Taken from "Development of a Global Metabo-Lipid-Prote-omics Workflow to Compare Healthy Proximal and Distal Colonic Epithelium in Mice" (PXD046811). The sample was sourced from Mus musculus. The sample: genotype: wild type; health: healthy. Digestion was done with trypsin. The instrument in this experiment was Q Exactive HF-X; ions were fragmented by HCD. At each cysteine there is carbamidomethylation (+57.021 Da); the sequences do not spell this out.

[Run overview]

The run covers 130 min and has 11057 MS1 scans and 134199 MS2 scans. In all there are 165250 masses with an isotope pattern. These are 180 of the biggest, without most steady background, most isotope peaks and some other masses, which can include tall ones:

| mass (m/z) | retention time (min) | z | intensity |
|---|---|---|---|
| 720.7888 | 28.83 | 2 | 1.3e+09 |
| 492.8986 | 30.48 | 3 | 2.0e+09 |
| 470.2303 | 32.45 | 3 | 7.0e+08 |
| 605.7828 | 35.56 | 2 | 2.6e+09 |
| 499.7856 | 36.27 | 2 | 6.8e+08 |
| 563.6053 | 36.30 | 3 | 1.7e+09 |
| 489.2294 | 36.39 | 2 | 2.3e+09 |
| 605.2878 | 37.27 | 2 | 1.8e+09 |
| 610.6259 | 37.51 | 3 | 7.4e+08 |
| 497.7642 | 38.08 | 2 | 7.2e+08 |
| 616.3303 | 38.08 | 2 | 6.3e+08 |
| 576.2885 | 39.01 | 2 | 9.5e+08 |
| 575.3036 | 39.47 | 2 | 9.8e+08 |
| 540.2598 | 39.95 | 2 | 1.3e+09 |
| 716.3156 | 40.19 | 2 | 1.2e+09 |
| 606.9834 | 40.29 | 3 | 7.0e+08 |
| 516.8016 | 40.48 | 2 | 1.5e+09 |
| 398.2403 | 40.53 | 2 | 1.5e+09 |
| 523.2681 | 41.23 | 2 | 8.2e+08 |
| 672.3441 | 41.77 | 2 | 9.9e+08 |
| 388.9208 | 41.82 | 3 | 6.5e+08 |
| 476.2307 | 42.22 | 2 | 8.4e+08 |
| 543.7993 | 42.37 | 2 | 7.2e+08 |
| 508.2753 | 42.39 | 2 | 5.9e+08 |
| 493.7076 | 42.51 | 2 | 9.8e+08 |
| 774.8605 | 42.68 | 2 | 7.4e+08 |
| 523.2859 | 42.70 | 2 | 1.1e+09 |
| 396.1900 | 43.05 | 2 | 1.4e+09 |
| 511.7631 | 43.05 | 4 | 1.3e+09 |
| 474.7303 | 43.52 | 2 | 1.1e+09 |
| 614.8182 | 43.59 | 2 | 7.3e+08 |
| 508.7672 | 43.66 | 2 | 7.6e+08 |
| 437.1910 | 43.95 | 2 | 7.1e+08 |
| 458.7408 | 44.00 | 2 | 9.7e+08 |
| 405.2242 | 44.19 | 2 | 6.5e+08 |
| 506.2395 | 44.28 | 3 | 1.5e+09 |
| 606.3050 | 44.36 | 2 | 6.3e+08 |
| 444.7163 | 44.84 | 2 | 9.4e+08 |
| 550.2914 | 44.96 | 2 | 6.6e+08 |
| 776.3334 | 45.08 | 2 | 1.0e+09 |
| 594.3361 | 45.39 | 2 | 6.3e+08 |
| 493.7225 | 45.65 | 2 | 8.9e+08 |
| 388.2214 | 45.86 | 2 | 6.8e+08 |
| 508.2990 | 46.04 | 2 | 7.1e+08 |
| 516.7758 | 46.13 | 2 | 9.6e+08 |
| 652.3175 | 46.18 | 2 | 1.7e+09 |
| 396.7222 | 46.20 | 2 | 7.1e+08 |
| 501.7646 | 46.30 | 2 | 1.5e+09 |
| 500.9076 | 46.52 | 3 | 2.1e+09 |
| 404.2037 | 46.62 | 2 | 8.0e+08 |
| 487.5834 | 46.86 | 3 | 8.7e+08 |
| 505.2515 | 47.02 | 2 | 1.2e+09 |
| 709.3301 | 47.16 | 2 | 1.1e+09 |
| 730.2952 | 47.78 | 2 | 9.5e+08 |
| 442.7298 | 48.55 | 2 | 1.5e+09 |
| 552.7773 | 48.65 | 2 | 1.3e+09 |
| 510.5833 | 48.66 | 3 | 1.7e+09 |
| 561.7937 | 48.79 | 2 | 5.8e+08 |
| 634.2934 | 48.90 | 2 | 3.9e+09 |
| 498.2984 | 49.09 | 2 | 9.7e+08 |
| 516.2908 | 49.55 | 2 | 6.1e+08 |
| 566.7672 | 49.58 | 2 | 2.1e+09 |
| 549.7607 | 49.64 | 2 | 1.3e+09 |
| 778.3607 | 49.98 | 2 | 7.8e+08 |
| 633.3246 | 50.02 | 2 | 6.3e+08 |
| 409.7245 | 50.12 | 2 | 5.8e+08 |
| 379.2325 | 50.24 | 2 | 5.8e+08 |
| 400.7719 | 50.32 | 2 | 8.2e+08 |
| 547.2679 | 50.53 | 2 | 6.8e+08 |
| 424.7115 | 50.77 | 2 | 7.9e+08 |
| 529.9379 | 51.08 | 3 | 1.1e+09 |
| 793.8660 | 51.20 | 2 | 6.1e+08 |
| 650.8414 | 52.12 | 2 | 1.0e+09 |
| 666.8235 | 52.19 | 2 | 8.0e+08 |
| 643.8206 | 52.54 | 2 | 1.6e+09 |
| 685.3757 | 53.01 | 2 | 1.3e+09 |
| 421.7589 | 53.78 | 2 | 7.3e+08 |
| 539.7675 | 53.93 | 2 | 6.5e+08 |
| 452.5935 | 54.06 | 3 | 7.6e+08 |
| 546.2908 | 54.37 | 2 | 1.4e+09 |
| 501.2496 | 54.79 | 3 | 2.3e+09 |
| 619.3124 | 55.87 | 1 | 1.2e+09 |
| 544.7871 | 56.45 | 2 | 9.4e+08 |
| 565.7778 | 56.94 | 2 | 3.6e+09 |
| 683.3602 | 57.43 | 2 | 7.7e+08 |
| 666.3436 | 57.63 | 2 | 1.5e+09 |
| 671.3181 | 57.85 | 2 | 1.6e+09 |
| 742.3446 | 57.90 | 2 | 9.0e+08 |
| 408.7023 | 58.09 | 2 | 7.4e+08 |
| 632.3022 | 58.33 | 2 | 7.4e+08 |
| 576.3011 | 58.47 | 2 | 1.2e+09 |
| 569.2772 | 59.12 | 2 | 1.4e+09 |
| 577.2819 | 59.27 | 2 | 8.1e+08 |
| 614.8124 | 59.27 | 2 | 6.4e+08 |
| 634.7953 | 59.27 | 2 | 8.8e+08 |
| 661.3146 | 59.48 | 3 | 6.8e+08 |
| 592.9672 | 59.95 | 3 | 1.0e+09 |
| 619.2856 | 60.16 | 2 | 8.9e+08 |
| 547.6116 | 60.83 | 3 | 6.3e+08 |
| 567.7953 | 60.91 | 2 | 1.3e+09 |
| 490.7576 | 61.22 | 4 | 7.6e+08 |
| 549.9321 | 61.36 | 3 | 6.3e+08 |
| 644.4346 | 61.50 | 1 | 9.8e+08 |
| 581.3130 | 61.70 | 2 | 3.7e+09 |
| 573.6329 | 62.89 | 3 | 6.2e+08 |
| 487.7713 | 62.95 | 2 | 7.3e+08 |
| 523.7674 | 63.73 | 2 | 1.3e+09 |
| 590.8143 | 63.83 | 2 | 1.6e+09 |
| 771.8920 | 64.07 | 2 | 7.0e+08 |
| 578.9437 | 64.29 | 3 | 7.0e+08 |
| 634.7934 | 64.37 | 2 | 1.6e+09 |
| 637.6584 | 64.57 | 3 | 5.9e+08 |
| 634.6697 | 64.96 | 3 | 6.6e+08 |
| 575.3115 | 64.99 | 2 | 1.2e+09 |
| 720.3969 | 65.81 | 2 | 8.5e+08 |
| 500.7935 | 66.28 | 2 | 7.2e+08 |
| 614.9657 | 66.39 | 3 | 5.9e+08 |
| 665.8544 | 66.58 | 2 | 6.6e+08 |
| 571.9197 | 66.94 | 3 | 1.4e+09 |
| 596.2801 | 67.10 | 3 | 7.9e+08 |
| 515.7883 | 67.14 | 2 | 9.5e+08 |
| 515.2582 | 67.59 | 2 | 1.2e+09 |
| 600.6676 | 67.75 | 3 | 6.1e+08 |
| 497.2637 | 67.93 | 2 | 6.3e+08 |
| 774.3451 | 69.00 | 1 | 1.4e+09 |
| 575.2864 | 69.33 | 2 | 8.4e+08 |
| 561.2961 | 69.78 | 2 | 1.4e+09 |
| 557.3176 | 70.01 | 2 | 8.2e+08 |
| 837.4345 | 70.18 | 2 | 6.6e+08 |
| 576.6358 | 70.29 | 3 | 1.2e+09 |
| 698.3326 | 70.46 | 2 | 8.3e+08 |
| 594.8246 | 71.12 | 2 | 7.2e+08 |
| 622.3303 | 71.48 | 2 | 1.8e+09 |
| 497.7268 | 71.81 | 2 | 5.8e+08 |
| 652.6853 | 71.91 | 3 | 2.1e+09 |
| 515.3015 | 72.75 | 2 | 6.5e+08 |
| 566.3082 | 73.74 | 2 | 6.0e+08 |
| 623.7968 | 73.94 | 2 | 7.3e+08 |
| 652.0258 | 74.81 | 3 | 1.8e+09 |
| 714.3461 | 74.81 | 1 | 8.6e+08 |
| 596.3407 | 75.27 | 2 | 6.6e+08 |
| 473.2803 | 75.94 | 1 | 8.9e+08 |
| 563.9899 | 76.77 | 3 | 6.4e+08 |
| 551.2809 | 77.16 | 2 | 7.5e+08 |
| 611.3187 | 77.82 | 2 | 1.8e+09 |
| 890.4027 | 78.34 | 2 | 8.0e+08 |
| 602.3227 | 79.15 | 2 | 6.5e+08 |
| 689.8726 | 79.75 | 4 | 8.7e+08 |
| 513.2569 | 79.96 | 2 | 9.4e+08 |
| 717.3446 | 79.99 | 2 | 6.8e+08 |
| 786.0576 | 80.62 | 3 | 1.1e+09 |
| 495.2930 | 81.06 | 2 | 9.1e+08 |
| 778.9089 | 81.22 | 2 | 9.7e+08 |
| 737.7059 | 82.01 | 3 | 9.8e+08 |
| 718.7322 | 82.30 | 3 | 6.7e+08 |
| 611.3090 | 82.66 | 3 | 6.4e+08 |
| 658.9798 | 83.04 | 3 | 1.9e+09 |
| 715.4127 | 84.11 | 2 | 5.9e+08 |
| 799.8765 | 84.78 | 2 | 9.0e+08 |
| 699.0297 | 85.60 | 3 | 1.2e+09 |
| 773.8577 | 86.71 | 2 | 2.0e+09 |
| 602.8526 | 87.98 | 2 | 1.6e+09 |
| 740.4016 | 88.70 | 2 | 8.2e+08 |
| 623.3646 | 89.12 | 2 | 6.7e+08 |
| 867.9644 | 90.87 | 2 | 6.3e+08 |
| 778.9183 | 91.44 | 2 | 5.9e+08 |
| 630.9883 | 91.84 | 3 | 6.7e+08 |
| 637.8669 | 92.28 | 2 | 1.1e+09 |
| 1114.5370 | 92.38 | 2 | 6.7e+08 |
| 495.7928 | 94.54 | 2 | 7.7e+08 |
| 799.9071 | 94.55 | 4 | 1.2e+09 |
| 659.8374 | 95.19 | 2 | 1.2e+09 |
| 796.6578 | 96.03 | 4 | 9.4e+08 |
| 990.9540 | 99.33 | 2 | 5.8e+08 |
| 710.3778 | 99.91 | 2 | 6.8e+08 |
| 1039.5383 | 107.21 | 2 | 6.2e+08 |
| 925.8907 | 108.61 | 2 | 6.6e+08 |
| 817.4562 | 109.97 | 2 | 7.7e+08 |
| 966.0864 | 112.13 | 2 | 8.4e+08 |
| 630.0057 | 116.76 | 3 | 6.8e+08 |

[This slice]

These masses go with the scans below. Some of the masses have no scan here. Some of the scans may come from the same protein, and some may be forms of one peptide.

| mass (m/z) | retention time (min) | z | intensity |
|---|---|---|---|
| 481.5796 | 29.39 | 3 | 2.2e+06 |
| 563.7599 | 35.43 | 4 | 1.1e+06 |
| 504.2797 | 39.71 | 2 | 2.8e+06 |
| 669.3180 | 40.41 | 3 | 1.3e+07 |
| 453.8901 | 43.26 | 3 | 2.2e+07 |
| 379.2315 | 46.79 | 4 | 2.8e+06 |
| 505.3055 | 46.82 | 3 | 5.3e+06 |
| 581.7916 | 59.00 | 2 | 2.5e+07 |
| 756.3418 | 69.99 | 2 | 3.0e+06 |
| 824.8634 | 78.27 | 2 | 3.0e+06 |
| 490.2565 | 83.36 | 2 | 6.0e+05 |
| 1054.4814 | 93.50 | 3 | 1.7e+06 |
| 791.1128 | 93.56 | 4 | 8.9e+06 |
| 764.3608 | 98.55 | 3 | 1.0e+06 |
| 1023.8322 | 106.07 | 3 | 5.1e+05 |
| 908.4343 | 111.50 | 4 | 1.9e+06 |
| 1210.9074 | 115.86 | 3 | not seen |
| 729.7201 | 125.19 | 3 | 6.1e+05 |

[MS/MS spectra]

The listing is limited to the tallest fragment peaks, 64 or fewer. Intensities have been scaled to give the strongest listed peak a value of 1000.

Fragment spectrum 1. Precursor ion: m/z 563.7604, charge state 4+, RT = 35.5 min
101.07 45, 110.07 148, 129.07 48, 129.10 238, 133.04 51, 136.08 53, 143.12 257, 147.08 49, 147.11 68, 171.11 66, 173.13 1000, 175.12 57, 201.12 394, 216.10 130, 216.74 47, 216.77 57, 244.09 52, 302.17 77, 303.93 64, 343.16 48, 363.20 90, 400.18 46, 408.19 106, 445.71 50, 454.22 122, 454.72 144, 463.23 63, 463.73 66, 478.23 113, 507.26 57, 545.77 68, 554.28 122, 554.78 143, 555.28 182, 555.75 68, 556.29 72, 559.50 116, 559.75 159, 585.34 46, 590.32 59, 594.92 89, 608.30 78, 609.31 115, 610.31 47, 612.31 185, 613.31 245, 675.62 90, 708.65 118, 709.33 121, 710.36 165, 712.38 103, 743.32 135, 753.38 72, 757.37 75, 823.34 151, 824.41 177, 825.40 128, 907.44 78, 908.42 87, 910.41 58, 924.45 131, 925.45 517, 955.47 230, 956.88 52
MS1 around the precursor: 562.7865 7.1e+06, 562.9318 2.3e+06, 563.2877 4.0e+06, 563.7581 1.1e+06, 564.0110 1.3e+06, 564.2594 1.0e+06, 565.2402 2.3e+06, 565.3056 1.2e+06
Top candidate: KVIEHCSNFREENMDTSR
Chance of being right: 0.90
Peaks accounted for: 175.12 [y1 +R], 363.20 [y3 +TS], 478.23 [y4 +D], 743.32 [y12^2], 823.34 [y13^2 +C], 594.92 [y14^3 +H], 675.62 [y16^3 +IE], 708.65 [y17^3 +V], 559.50 [precursor-NH3^4], 110.07 [imm(H)], 133.04 [imm(C(cam))], 559.75 [precursor-NH3^4 13C]
Further peaks fit a co-eluting peptide: SITNTTVCTK, 2+, precursor 562.79. Ions: 147.11 [y1], 201.12 [b2], 302.17 [b3], 408.19 [y3], 507.26 [y4], 924.45 [y8]

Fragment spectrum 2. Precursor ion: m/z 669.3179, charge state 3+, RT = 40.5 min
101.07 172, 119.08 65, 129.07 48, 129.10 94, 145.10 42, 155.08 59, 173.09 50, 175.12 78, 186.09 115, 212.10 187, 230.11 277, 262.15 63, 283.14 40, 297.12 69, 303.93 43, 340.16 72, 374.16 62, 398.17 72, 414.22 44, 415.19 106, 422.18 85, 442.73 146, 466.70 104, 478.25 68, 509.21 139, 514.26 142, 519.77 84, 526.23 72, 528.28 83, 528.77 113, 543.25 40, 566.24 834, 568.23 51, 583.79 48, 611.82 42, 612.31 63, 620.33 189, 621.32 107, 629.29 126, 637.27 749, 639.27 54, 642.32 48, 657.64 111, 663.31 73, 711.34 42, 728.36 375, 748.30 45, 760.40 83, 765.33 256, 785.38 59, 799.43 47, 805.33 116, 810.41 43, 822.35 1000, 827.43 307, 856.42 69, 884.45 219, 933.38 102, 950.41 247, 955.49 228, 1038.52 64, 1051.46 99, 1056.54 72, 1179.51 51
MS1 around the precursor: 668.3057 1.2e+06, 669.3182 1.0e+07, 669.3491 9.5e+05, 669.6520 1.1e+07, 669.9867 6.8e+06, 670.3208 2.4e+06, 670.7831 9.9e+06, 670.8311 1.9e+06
Top candidate: DGNKVDVVGATQGQAGSCSR
Chance of being right: 0.99
Peaks accounted for: 175.12 [y1 +R], 262.15 [y2 +S], 422.18 [y3 +C], 509.21 [y4 +S], 566.24 [y5 +G], 637.27 [y6 +A], 765.33 [y7 +Q], 822.35 [y8 +G], 950.41 [y9 +Q], 1051.46 [y10 +T], 526.23 [y10^2], 1179.51 [y12 +GA], 415.19 [b4], 514.26 [b5 +V], 629.29 [b6 +D], 728.36 [b7 +V], 827.43 [b8 +V], 414.22 [b8^2], 884.45 [b9 +G], 442.73 [b9^2], 955.49 [b10 +A], 478.25 [b10^2], 1056.54 [b11 +T], 528.77 [b11^2], 621.32 [b13^2 +QG], 748.30 [y7-NH3], 374.16 [y7-H2O^2], 805.33 [y8-NH3], 933.38 [y9-NH3], 466.70 [y9-H2O^2], 398.17 [b4-NH3], 1038.52 [b11-H2O], 519.77 [b11-H2O^2], 583.79 [b12-H2O^2], 799.43 [a8], 663.31 [precursor-H2O^3], 129.07 [int GA], 145.10 [int AT-CO], 155.08 [int AT-H2O], 173.09 [int AT], 186.09 [int QG], 212.10 [int TQ-H2O], 230.11 [int TQ], 101.07 [imm(Q)]

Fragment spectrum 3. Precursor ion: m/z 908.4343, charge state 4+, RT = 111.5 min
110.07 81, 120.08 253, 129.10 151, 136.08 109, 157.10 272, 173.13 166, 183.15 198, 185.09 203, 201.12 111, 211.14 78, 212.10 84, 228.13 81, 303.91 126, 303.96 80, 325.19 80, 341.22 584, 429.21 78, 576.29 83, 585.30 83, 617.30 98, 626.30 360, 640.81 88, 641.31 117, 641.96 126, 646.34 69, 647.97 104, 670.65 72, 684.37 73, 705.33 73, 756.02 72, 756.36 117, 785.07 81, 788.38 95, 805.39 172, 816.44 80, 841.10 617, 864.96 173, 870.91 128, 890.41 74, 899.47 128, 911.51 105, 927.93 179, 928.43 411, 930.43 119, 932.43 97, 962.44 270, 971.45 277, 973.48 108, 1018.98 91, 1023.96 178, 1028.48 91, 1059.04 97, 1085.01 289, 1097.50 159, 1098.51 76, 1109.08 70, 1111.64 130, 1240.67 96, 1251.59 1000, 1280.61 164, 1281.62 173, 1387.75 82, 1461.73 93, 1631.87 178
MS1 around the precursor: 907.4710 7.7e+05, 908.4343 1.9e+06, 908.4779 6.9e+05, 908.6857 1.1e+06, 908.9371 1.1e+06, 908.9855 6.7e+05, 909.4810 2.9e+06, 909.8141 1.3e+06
Top candidate: NGKDVAVSYYHFDLMNSINPLPGTWEEYLEK with an M+1 precursor
Chance of being right: 0.80
Alternative assignments: NGKDVAVSYYHFDLMNSIN[Deamidated]PLPGTWEEYLEK (0.05)
Peaks accounted for (first sequence): 1251.59 [y10], 626.30 [y10^2], 1461.73 [y12 +PL], 788.38 [y13^2 +N], 585.30 [b6], 684.37 [b7 +V], 805.39 [b14^2], 870.91 [b15^2 +M], 927.93 [b16^2 +N], 971.45 [b17^2 +S], 647.97 [b17^3], 1085.01 [b19^2 +IN], 756.02 [b20^3 +P], 129.10 [y1-H2O], 617.30 [y10-H2O^2], 962.44 [b17-H2O^2], 1018.98 [b18-H2O^2], 325.19 [int INP], 429.21 [int NSIN], 110.07 [imm(H)], 120.08 [imm(F)], 136.08 [imm(Y)], 756.36 [b20^3 13C], 928.43 [b16^2 13C]

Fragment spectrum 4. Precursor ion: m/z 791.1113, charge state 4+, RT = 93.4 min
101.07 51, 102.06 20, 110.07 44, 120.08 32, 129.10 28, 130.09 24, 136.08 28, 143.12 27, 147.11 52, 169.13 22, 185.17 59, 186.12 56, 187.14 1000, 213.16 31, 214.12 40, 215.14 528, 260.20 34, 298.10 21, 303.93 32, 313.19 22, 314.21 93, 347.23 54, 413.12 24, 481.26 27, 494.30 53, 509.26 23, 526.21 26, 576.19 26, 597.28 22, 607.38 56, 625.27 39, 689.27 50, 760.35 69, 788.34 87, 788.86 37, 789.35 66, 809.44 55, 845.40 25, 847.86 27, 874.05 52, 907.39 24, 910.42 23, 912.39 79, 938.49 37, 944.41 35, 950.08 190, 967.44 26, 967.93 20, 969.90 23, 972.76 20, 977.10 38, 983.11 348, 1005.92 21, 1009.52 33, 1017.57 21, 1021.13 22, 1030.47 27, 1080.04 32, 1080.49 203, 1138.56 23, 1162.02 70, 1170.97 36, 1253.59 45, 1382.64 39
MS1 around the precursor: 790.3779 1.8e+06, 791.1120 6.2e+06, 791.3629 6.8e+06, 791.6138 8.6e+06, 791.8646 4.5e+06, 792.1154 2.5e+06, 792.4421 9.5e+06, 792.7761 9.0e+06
Top candidate: TLVLDCHYPEDEIGHEDEAESDIFSIK
Chance of being right: 0.99
Peaks accounted for: 147.11 [y1 +K], 260.20 [y2 +I], 347.23 [y3 +S], 494.30 [y4 +F], 607.38 [y5 +I], 809.44 [y7 +SD], 938.49 [y8 +E], 1009.52 [y9 +A], 1138.56 [y10 +E], 1253.59 [y11 +D], 1382.64 [y12 +E], 760.35 [y13^2 +H], 788.86 [y14^2 +G], 845.40 [y15^2 +I], 967.44 [y17^2 +DE], 1080.49 [y19^2 +PE], 1162.02 [y20^2 +Y], 874.05 [y22^3 +CH], 912.39 [y23^3 +D], 950.08 [y24^3 +L], 983.11 [y25^3 +V], 215.14 [b2 +TL], 314.21 [b3 +V], 129.10 [y1-H2O], 130.09 [y1-NH3], 187.14 [a2], 185.17 [int LV-CO], 213.16 [int LV], 298.10 [int CH], 413.12 [int DCH], 526.21 [int LDCH], 576.19 [int DCHY], 102.06 [imm(E)], 110.07 [imm(H)], 120.08 [imm(F)], 136.08 [imm(Y)]

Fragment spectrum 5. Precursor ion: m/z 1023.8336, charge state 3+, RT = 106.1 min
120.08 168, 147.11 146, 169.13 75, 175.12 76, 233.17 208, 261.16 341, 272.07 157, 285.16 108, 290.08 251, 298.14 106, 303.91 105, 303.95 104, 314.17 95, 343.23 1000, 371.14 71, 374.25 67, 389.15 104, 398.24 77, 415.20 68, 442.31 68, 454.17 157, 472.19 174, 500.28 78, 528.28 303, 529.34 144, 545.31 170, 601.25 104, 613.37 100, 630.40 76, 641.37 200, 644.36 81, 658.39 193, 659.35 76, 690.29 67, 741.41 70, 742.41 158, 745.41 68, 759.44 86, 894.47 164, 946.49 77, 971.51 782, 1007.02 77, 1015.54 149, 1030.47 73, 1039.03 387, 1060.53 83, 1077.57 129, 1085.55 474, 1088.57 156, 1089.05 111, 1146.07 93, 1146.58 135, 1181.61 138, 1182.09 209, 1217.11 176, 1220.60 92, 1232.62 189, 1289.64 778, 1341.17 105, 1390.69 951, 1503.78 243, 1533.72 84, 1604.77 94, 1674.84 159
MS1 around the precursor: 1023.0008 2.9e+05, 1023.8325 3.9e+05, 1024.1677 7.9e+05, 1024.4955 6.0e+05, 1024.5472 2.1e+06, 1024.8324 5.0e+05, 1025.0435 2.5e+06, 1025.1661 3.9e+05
Top candidate: ECVTFAADVPVYIAGQQAFFNYSTSKR
Chance of being right: 0.90
Peaks accounted for: 175.12 [y1 +R], 1220.60 [y10], 1533.72 [y13 +GQQ], 1604.77 [y14 +A], 1039.03 [y18^2], 1088.57 [y19^2 +V], 1146.07 [y20^2 +D], 1181.61 [y21^2 +A], 1217.11 [y22^2 +A], 1341.17 [y24^2 +TF], 1390.69 [y25^2 +V], 290.08 [b2 +EC], 389.15 [b3 +V], 272.07 [b2-H2O], 371.14 [b3-H2O], 472.19 [b4-H2O], 690.29 [b6-H2O], 120.08 [imm(F)]

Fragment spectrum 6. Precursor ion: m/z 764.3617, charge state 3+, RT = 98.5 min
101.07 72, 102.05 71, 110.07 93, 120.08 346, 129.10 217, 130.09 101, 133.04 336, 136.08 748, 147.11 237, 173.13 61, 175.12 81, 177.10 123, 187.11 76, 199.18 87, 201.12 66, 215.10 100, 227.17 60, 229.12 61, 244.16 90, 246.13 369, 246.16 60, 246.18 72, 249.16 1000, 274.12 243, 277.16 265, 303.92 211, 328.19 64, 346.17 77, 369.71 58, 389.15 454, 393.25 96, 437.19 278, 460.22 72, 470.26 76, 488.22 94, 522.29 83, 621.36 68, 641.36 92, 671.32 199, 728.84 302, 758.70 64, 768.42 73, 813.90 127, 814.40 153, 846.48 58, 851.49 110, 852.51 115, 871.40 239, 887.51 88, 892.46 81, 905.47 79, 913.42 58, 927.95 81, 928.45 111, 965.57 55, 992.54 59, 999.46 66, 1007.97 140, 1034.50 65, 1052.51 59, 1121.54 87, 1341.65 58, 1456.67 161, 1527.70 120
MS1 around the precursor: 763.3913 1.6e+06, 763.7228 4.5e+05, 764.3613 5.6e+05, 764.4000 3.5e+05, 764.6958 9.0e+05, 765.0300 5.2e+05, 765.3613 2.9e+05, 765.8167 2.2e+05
Top candidate: YICLDVAN[Deamidated]GYSEHFVEFVK
Chance of being right: 0.99
Peaks accounted for: 147.11 [y1 +K], 246.18 [y2 +V], 393.25 [y3 +F], 522.29 [y4 +E], 621.36 [y5 +V], 768.42 [y6 +F], 905.47 [y7 +H], 1121.54 [y9 +SE], 1341.65 [y11 +GY], 671.32 [y11^2], 1456.67 [y12 +N[Deamidated]], 728.84 [y12^2], 1527.70 [y13 +A], 813.90 [y14^2 +V], 871.40 [y15^2 +D], 927.95 [y16^2 +L], 1007.97 [y17^2 +C], 277.16 [b2 +YI], 437.19 [b3 +C], 129.10 [y1-H2O], 130.09 [y1-NH3], 999.46 [y17-NH3^2], 249.16 [a2], 758.70 [precursor-NH3^3], 187.11 [int DV-CO], 201.12 [int LD-CO], 215.10 [int DV], 229.12 [int LD], 246.13 [int IC-CO], 274.12 [int IC], 328.19 [int LDV], 389.15 [int CLD], 488.22 [int CLDV], 102.05 [imm(E)], 110.07 [imm(H)], 120.08 [imm(F)], 133.04 [imm(C(cam))], 136.08 [imm(Y)], 814.40 [y14^2 13C], 928.45 [y16^2 13C]

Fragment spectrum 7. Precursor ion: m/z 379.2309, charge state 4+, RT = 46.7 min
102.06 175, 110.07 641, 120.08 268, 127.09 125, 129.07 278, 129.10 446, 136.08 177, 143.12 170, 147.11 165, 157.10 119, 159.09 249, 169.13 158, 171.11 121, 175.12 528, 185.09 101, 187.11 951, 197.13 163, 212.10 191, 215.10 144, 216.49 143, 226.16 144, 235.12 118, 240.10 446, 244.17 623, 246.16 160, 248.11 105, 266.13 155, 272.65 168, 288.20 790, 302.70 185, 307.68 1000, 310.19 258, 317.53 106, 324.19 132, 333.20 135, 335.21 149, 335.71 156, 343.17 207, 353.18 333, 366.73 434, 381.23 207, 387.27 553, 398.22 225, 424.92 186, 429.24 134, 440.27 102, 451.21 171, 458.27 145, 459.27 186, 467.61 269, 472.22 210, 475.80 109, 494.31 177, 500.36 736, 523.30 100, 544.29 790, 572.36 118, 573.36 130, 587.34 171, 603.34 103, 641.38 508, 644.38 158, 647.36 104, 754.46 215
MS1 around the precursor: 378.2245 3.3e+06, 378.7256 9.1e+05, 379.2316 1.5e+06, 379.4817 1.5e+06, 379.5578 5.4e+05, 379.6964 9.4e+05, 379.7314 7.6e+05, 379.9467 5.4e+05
Top candidate: IGAHGKPVIFLHPK
Chance of being right: 0.99
Peaks accounted for: 147.11 [y1 +K], 244.17 [y2 +P], 381.23 [y3 +H], 494.31 [y4 +L], 641.38 [y5 +F], 754.46 [y6 +I], 475.80 [y8^2 +PV], 317.53 [y8^3], 424.92 [y11^3 +HGK], 467.61 [y13^3 +GA], 171.11 [b2 +IG], 129.10 [y1-H2O], 226.16 [y2-H2O], 143.12 [a2], 266.13 [int GAH], 110.07 [imm(H)], 120.08 [imm(F)]

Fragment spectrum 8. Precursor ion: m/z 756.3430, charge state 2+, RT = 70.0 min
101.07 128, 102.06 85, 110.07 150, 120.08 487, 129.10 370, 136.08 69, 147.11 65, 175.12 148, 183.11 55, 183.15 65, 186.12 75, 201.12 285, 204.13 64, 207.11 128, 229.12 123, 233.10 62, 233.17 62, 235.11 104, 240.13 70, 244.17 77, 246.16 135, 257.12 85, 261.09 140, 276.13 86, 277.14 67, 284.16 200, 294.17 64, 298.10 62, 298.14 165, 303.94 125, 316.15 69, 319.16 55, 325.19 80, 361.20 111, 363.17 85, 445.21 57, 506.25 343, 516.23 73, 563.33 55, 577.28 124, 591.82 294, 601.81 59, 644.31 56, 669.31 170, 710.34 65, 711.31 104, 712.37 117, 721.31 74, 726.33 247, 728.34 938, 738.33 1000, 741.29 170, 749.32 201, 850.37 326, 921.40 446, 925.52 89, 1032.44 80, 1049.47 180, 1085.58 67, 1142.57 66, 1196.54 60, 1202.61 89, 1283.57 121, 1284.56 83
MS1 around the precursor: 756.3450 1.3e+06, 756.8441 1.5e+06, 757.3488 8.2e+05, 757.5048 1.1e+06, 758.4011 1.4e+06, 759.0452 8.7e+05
Top candidate: EVSFQATGDSEWR
Chance of being right: 0.99
Peaks accounted for: 175.12 [y1 +R], 361.20 [y2 +W], 577.28 [y4 +SE], 749.32 [y6 +GD], 850.37 [y7 +T], 921.40 [y8 +A], 1049.47 [y9 +Q], 1196.54 [y10 +F], 1283.57 [y11 +S], 229.12 [b2 +EV], 316.15 [b3 +S], 1032.44 [y9-NH3], 516.23 [y9-H2O^2], 298.14 [b3-H2O], 445.21 [b4-H2O], 644.31 [b6-H2O], 102.06 [a1], 201.12 [a2], 363.17 [int SFQ], 101.07 [imm(Q)], 120.08 [imm(F)]

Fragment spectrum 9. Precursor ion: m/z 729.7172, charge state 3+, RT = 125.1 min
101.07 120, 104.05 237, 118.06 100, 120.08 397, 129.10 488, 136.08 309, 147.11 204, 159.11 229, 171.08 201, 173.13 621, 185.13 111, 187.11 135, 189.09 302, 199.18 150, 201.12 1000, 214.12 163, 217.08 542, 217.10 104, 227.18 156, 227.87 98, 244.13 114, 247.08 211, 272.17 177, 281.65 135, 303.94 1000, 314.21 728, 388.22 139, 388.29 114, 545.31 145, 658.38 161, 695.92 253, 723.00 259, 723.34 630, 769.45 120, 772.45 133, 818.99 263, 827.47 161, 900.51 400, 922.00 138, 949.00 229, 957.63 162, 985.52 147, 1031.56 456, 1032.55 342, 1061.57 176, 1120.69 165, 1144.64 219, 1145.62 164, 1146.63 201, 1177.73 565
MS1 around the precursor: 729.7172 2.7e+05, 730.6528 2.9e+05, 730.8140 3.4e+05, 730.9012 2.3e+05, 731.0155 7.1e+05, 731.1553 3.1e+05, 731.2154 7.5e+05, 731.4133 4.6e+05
Top candidate: TDSDMFVNVGYLTELLLKK with an M+1 precursor
Chance of being right: 0.90
Peaks accounted for: 147.11 [y1 +K], 388.29 [y3 +LK], 957.63 [y8], 1120.69 [y9 +Y], 1177.73 [y10 +G], 695.92 [y12^2 +NV], 818.99 [y14^2 +FV], 985.52 [y17^2 +SDM], 217.08 [b2 +TD], 129.10 [y1-H2O], 189.09 [a2], 104.05 [imm(M)], 120.08 [imm(F)], 136.08 [imm(Y)]

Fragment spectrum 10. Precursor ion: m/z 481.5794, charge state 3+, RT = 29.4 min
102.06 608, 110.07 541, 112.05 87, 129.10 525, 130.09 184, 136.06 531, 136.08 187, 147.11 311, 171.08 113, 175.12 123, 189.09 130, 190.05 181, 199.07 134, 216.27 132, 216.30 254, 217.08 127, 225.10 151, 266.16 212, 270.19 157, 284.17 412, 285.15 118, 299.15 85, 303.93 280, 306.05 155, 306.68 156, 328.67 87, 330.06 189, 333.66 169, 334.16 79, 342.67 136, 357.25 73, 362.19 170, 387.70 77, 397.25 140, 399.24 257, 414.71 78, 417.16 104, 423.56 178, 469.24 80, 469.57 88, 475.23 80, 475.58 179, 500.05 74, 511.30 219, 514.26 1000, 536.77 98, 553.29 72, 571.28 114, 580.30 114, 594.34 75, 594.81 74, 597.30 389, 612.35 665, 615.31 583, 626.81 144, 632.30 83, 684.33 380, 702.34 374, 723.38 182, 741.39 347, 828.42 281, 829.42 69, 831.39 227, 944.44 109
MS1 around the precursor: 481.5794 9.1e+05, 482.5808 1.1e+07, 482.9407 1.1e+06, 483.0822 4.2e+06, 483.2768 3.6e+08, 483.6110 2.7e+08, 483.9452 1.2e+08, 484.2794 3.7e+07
Top candidate: RLEDTSETNLHK
Chance of being right: 0.99
Peaks accounted for: 147.11 [y1 +K], 284.17 [y2 +H], 397.25 [y3 +L], 511.30 [y4 +N], 612.35 [y5 +T], 306.68 [y5^2], 741.39 [y6 +E], 828.42 [y7 +S], 414.71 [y7^2], 270.19 [b2 +RL], 399.24 [b3 +E], 514.26 [b4 +D], 615.31 [b5 +T], 702.34 [b6 +S], 831.39 [b7 +E], 129.10 [y1-H2O], 130.09 [y1-NH3], 266.16 [y2-H2O], 594.34 [y5-H2O], 723.38 [y6-H2O], 362.19 [y6-H2O^2], 597.30 [b5-H2O], 299.15 [b5-H2O^2], 684.33 [b6-H2O], 342.67 [b6-H2O^2], 571.28 [b10-H2O^2], 475.58 [precursor-H2O^3], 171.08 [int TS-H2O], 189.09 [int TS], 199.07 [int DT-H2O], 217.08 [int DT], 102.06 [imm(E)], 110.07 [imm(H)]

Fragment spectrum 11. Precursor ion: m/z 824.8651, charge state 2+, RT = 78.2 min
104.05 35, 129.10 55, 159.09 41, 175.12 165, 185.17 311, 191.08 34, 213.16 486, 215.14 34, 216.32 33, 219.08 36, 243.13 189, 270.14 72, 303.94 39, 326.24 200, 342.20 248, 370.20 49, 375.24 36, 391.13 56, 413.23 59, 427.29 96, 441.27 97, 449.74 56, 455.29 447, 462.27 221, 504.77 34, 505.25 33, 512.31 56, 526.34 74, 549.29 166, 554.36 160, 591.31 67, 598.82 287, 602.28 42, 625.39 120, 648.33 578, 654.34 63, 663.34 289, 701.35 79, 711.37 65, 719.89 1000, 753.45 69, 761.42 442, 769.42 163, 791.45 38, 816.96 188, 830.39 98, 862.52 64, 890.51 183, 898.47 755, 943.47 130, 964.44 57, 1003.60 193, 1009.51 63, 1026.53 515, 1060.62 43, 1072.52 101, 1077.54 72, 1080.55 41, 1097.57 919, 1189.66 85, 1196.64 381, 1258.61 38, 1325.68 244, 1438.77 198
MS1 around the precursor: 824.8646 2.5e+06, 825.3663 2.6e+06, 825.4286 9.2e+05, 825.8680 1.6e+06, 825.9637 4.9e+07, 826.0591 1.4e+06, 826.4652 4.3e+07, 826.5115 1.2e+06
Top candidate: MSGDWELEVN[Ammonia-loss]GTEAK
Chance of being right: 0.35
Peaks accounted for: 505.25 [y5], 602.28 [y6 +N[Ammonia-loss]], 701.35 [y7 +V], 830.39 [y8 +E], 943.47 [y9 +L], 1072.52 [y10 +E], 1258.61 [y11 +W], 219.08 [b2 +MS], 391.13 [b4 +GD], 129.10 [y1-H2O], 191.08 [a2], 104.05 [imm(M)], 159.09 [imm(W)]

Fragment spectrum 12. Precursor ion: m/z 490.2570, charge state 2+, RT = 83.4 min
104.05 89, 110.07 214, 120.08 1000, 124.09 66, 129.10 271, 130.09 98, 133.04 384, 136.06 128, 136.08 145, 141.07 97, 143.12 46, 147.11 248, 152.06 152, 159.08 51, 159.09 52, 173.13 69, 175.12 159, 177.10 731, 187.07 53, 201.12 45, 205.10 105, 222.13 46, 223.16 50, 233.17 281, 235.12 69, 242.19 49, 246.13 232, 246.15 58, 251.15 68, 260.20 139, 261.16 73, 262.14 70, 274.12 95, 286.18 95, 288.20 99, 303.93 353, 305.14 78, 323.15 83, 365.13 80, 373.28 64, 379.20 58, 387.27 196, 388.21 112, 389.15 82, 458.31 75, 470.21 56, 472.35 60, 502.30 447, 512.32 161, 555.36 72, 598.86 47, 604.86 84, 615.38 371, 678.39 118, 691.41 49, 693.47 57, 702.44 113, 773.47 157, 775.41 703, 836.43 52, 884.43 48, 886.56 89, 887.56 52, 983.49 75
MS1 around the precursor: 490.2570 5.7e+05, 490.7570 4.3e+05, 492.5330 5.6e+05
Top candidate: GFCLDVIR
Chance of being right: 0.99
Peaks accounted for: 175.12 [y1 +R], 288.20 [y2 +I], 387.27 [y3 +V], 502.30 [y4 +D], 615.38 [y5 +L], 775.41 [y6 +C], 388.21 [y6^2], 205.10 [b2 +GF], 365.13 [b3 +C], 379.20 [y6-H2O^2], 177.10 [a2], 246.13 [int CL-CO], 274.12 [int CL], 389.15 [int CLD], 120.08 [imm(F)], 133.04 [imm(C(cam))]

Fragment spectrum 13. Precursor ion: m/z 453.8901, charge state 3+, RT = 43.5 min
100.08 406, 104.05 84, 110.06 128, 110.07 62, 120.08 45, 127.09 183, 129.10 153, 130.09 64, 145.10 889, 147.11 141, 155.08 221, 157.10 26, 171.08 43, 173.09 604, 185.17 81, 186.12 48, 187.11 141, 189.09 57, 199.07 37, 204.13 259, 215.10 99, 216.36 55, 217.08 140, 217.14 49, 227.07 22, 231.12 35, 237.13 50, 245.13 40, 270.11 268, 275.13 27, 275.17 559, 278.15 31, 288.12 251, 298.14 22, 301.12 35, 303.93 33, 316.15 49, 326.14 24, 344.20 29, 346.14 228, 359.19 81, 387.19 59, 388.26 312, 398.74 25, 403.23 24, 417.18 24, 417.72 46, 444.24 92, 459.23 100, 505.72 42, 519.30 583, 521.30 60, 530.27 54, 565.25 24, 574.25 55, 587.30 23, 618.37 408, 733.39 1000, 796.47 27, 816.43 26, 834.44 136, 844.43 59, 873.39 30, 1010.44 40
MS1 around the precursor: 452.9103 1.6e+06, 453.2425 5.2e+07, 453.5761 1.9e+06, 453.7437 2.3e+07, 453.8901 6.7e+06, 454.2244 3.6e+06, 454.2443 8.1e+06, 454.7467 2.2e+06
Top candidate: IVHHTSFEMMK
Chance of being right: 0.90
Peaks accounted for: 147.11 [y1 +K], 278.15 [y2 +M], 873.39 [y7], 1010.44 [y8 +H], 505.72 [y8^2], 574.25 [y9^2 +H], 129.10 [y1-H2O], 130.09 [y1-NH3], 565.25 [y9-H2O^2], 185.17 [a2], 104.05 [imm(M)], 110.07 [imm(H)], 120.08 [imm(F)]

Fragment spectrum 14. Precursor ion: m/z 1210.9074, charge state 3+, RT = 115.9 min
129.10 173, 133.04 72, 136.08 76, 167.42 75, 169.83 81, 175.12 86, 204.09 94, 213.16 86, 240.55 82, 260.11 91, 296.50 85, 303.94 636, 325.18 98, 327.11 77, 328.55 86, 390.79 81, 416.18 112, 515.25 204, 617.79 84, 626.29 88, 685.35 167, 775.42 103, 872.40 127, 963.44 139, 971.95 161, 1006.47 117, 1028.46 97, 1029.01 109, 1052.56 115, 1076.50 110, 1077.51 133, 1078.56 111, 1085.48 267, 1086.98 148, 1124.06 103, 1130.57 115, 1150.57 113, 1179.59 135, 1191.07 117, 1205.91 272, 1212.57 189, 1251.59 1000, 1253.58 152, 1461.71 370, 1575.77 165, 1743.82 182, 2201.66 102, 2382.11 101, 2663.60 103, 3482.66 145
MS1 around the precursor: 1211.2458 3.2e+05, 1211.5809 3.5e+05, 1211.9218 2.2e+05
Top candidate: N[Deamidated]GKDVAVSYYHFDLMNSINPLPGTWEEYLEK
Chance of being right: 0.55
Peaks accounted for: 1251.59 [y10], 626.29 [y10^2], 1461.71 [y12 +PL], 1575.77 [y13 +N], 416.18 [b4], 515.25 [b5 +V], 685.35 [b7 +AV], 971.95 [b17^2], 1028.46 [b18^2 +I], 1085.48 [b19^2 +N], 129.10 [y1-H2O], 617.79 [y10-NH3^2], 963.44 [b17-NH3^2], 1076.50 [b19-H2O^2], 325.18 [int INP], 136.08 [imm(Y)]

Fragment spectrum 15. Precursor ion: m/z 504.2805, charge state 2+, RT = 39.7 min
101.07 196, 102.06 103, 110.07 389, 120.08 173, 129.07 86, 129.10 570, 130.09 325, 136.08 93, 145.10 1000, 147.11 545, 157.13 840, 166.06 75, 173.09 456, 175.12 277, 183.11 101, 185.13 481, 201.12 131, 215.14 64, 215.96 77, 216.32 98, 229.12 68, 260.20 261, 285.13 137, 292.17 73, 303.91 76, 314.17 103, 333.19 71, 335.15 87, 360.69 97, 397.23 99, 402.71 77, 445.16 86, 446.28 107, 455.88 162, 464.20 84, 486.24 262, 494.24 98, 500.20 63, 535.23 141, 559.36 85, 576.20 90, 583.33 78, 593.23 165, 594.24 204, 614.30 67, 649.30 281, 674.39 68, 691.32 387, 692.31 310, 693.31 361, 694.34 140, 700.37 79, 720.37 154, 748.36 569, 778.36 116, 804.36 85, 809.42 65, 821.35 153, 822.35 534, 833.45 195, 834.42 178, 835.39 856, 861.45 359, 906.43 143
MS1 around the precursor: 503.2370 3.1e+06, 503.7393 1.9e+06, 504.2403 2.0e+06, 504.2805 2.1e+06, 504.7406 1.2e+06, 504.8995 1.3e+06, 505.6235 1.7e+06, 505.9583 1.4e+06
Top candidate: VDRDYVLK
Chance of being right: 0.99
Peaks accounted for: 147.11 [y1 +K], 260.20 [y2 +L], 397.23 [y6^2], 486.24 [b4], 748.36 [b6 +YV], 861.45 [b7 +L], 129.10 [y1-H2O], 130.09 [y1-NH3], 720.37 [a6], 833.45 [a7], 136.08 [imm(Y)]

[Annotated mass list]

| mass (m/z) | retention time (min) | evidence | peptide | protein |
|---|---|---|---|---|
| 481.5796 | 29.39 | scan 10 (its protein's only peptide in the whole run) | RLEDTSETNLHK | Uqcc5 (rests on one peptide) |
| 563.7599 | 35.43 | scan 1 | KVIEHCSNFREENMDTSR | Zer1 |
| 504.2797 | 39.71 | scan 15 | VDRDYVLK | Htatip2 |
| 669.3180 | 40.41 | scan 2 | DGNKVDVVGATQGQAGSCSR | Eif4b |
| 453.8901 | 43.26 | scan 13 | IVHHTSFEMMK | Sult1b1 |
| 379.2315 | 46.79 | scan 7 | IGAHGKPVIFLHPK | Mcee |
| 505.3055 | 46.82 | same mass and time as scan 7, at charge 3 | IGAHGKPVIFLHPK | Mcee |
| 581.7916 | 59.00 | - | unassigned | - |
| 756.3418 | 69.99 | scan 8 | EVSFQATGDSEWR | C1qbp |
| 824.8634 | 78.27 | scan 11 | MSGDWELEVN[Ammonia-loss]GTEAK (only a guess) | C1qbp, if the peptide is right |
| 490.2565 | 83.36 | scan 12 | GFCLDVIR | Brms1 |
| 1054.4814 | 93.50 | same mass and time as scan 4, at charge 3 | TLVLDCHYPEDEIGHEDEAESDIFSIK | C1qbp |
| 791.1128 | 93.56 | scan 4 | TLVLDCHYPEDEIGHEDEAESDIFSIK | C1qbp |
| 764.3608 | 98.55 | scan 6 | YICLDVAN[Deamidated]GYSEHFVEFVK | Gmpr2 |
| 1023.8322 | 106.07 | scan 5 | ECVTFAADVPVYIAGQQAFFNYSTSKR | Hnrnpll |
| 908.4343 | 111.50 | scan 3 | NGKDVAVSYYHFDLMNSINPLPGTWEEYLEK with an M+1 precursor (modification uncertain) | Sult1b1 |
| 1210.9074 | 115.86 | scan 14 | N[Deamidated]GKDVAVSYYHFDLMNSINPLPGTWEEYLEK (uncertain) | Sult1b1, if the peptide is right |
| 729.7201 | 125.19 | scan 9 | TDSDMFVNVGYLTELLLKK with an M+1 precursor | B3galt5 |

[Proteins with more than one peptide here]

- Scans 3 and 13: 2 peptides of Sulfotransferase 1B1 (Sult1b1, Q9QWG7). These scans cover residues 132-162 and 224-234 of its 299 residues. Scan 14 may belong here too.
- Scans 4 and 8: 2 peptides of Complement component 1 Q subcomponent-binding protein, mitochondrial (C1qbp, O35658). These scans cover residues 177-216 of its 278 residues. Scan 11 may belong here too.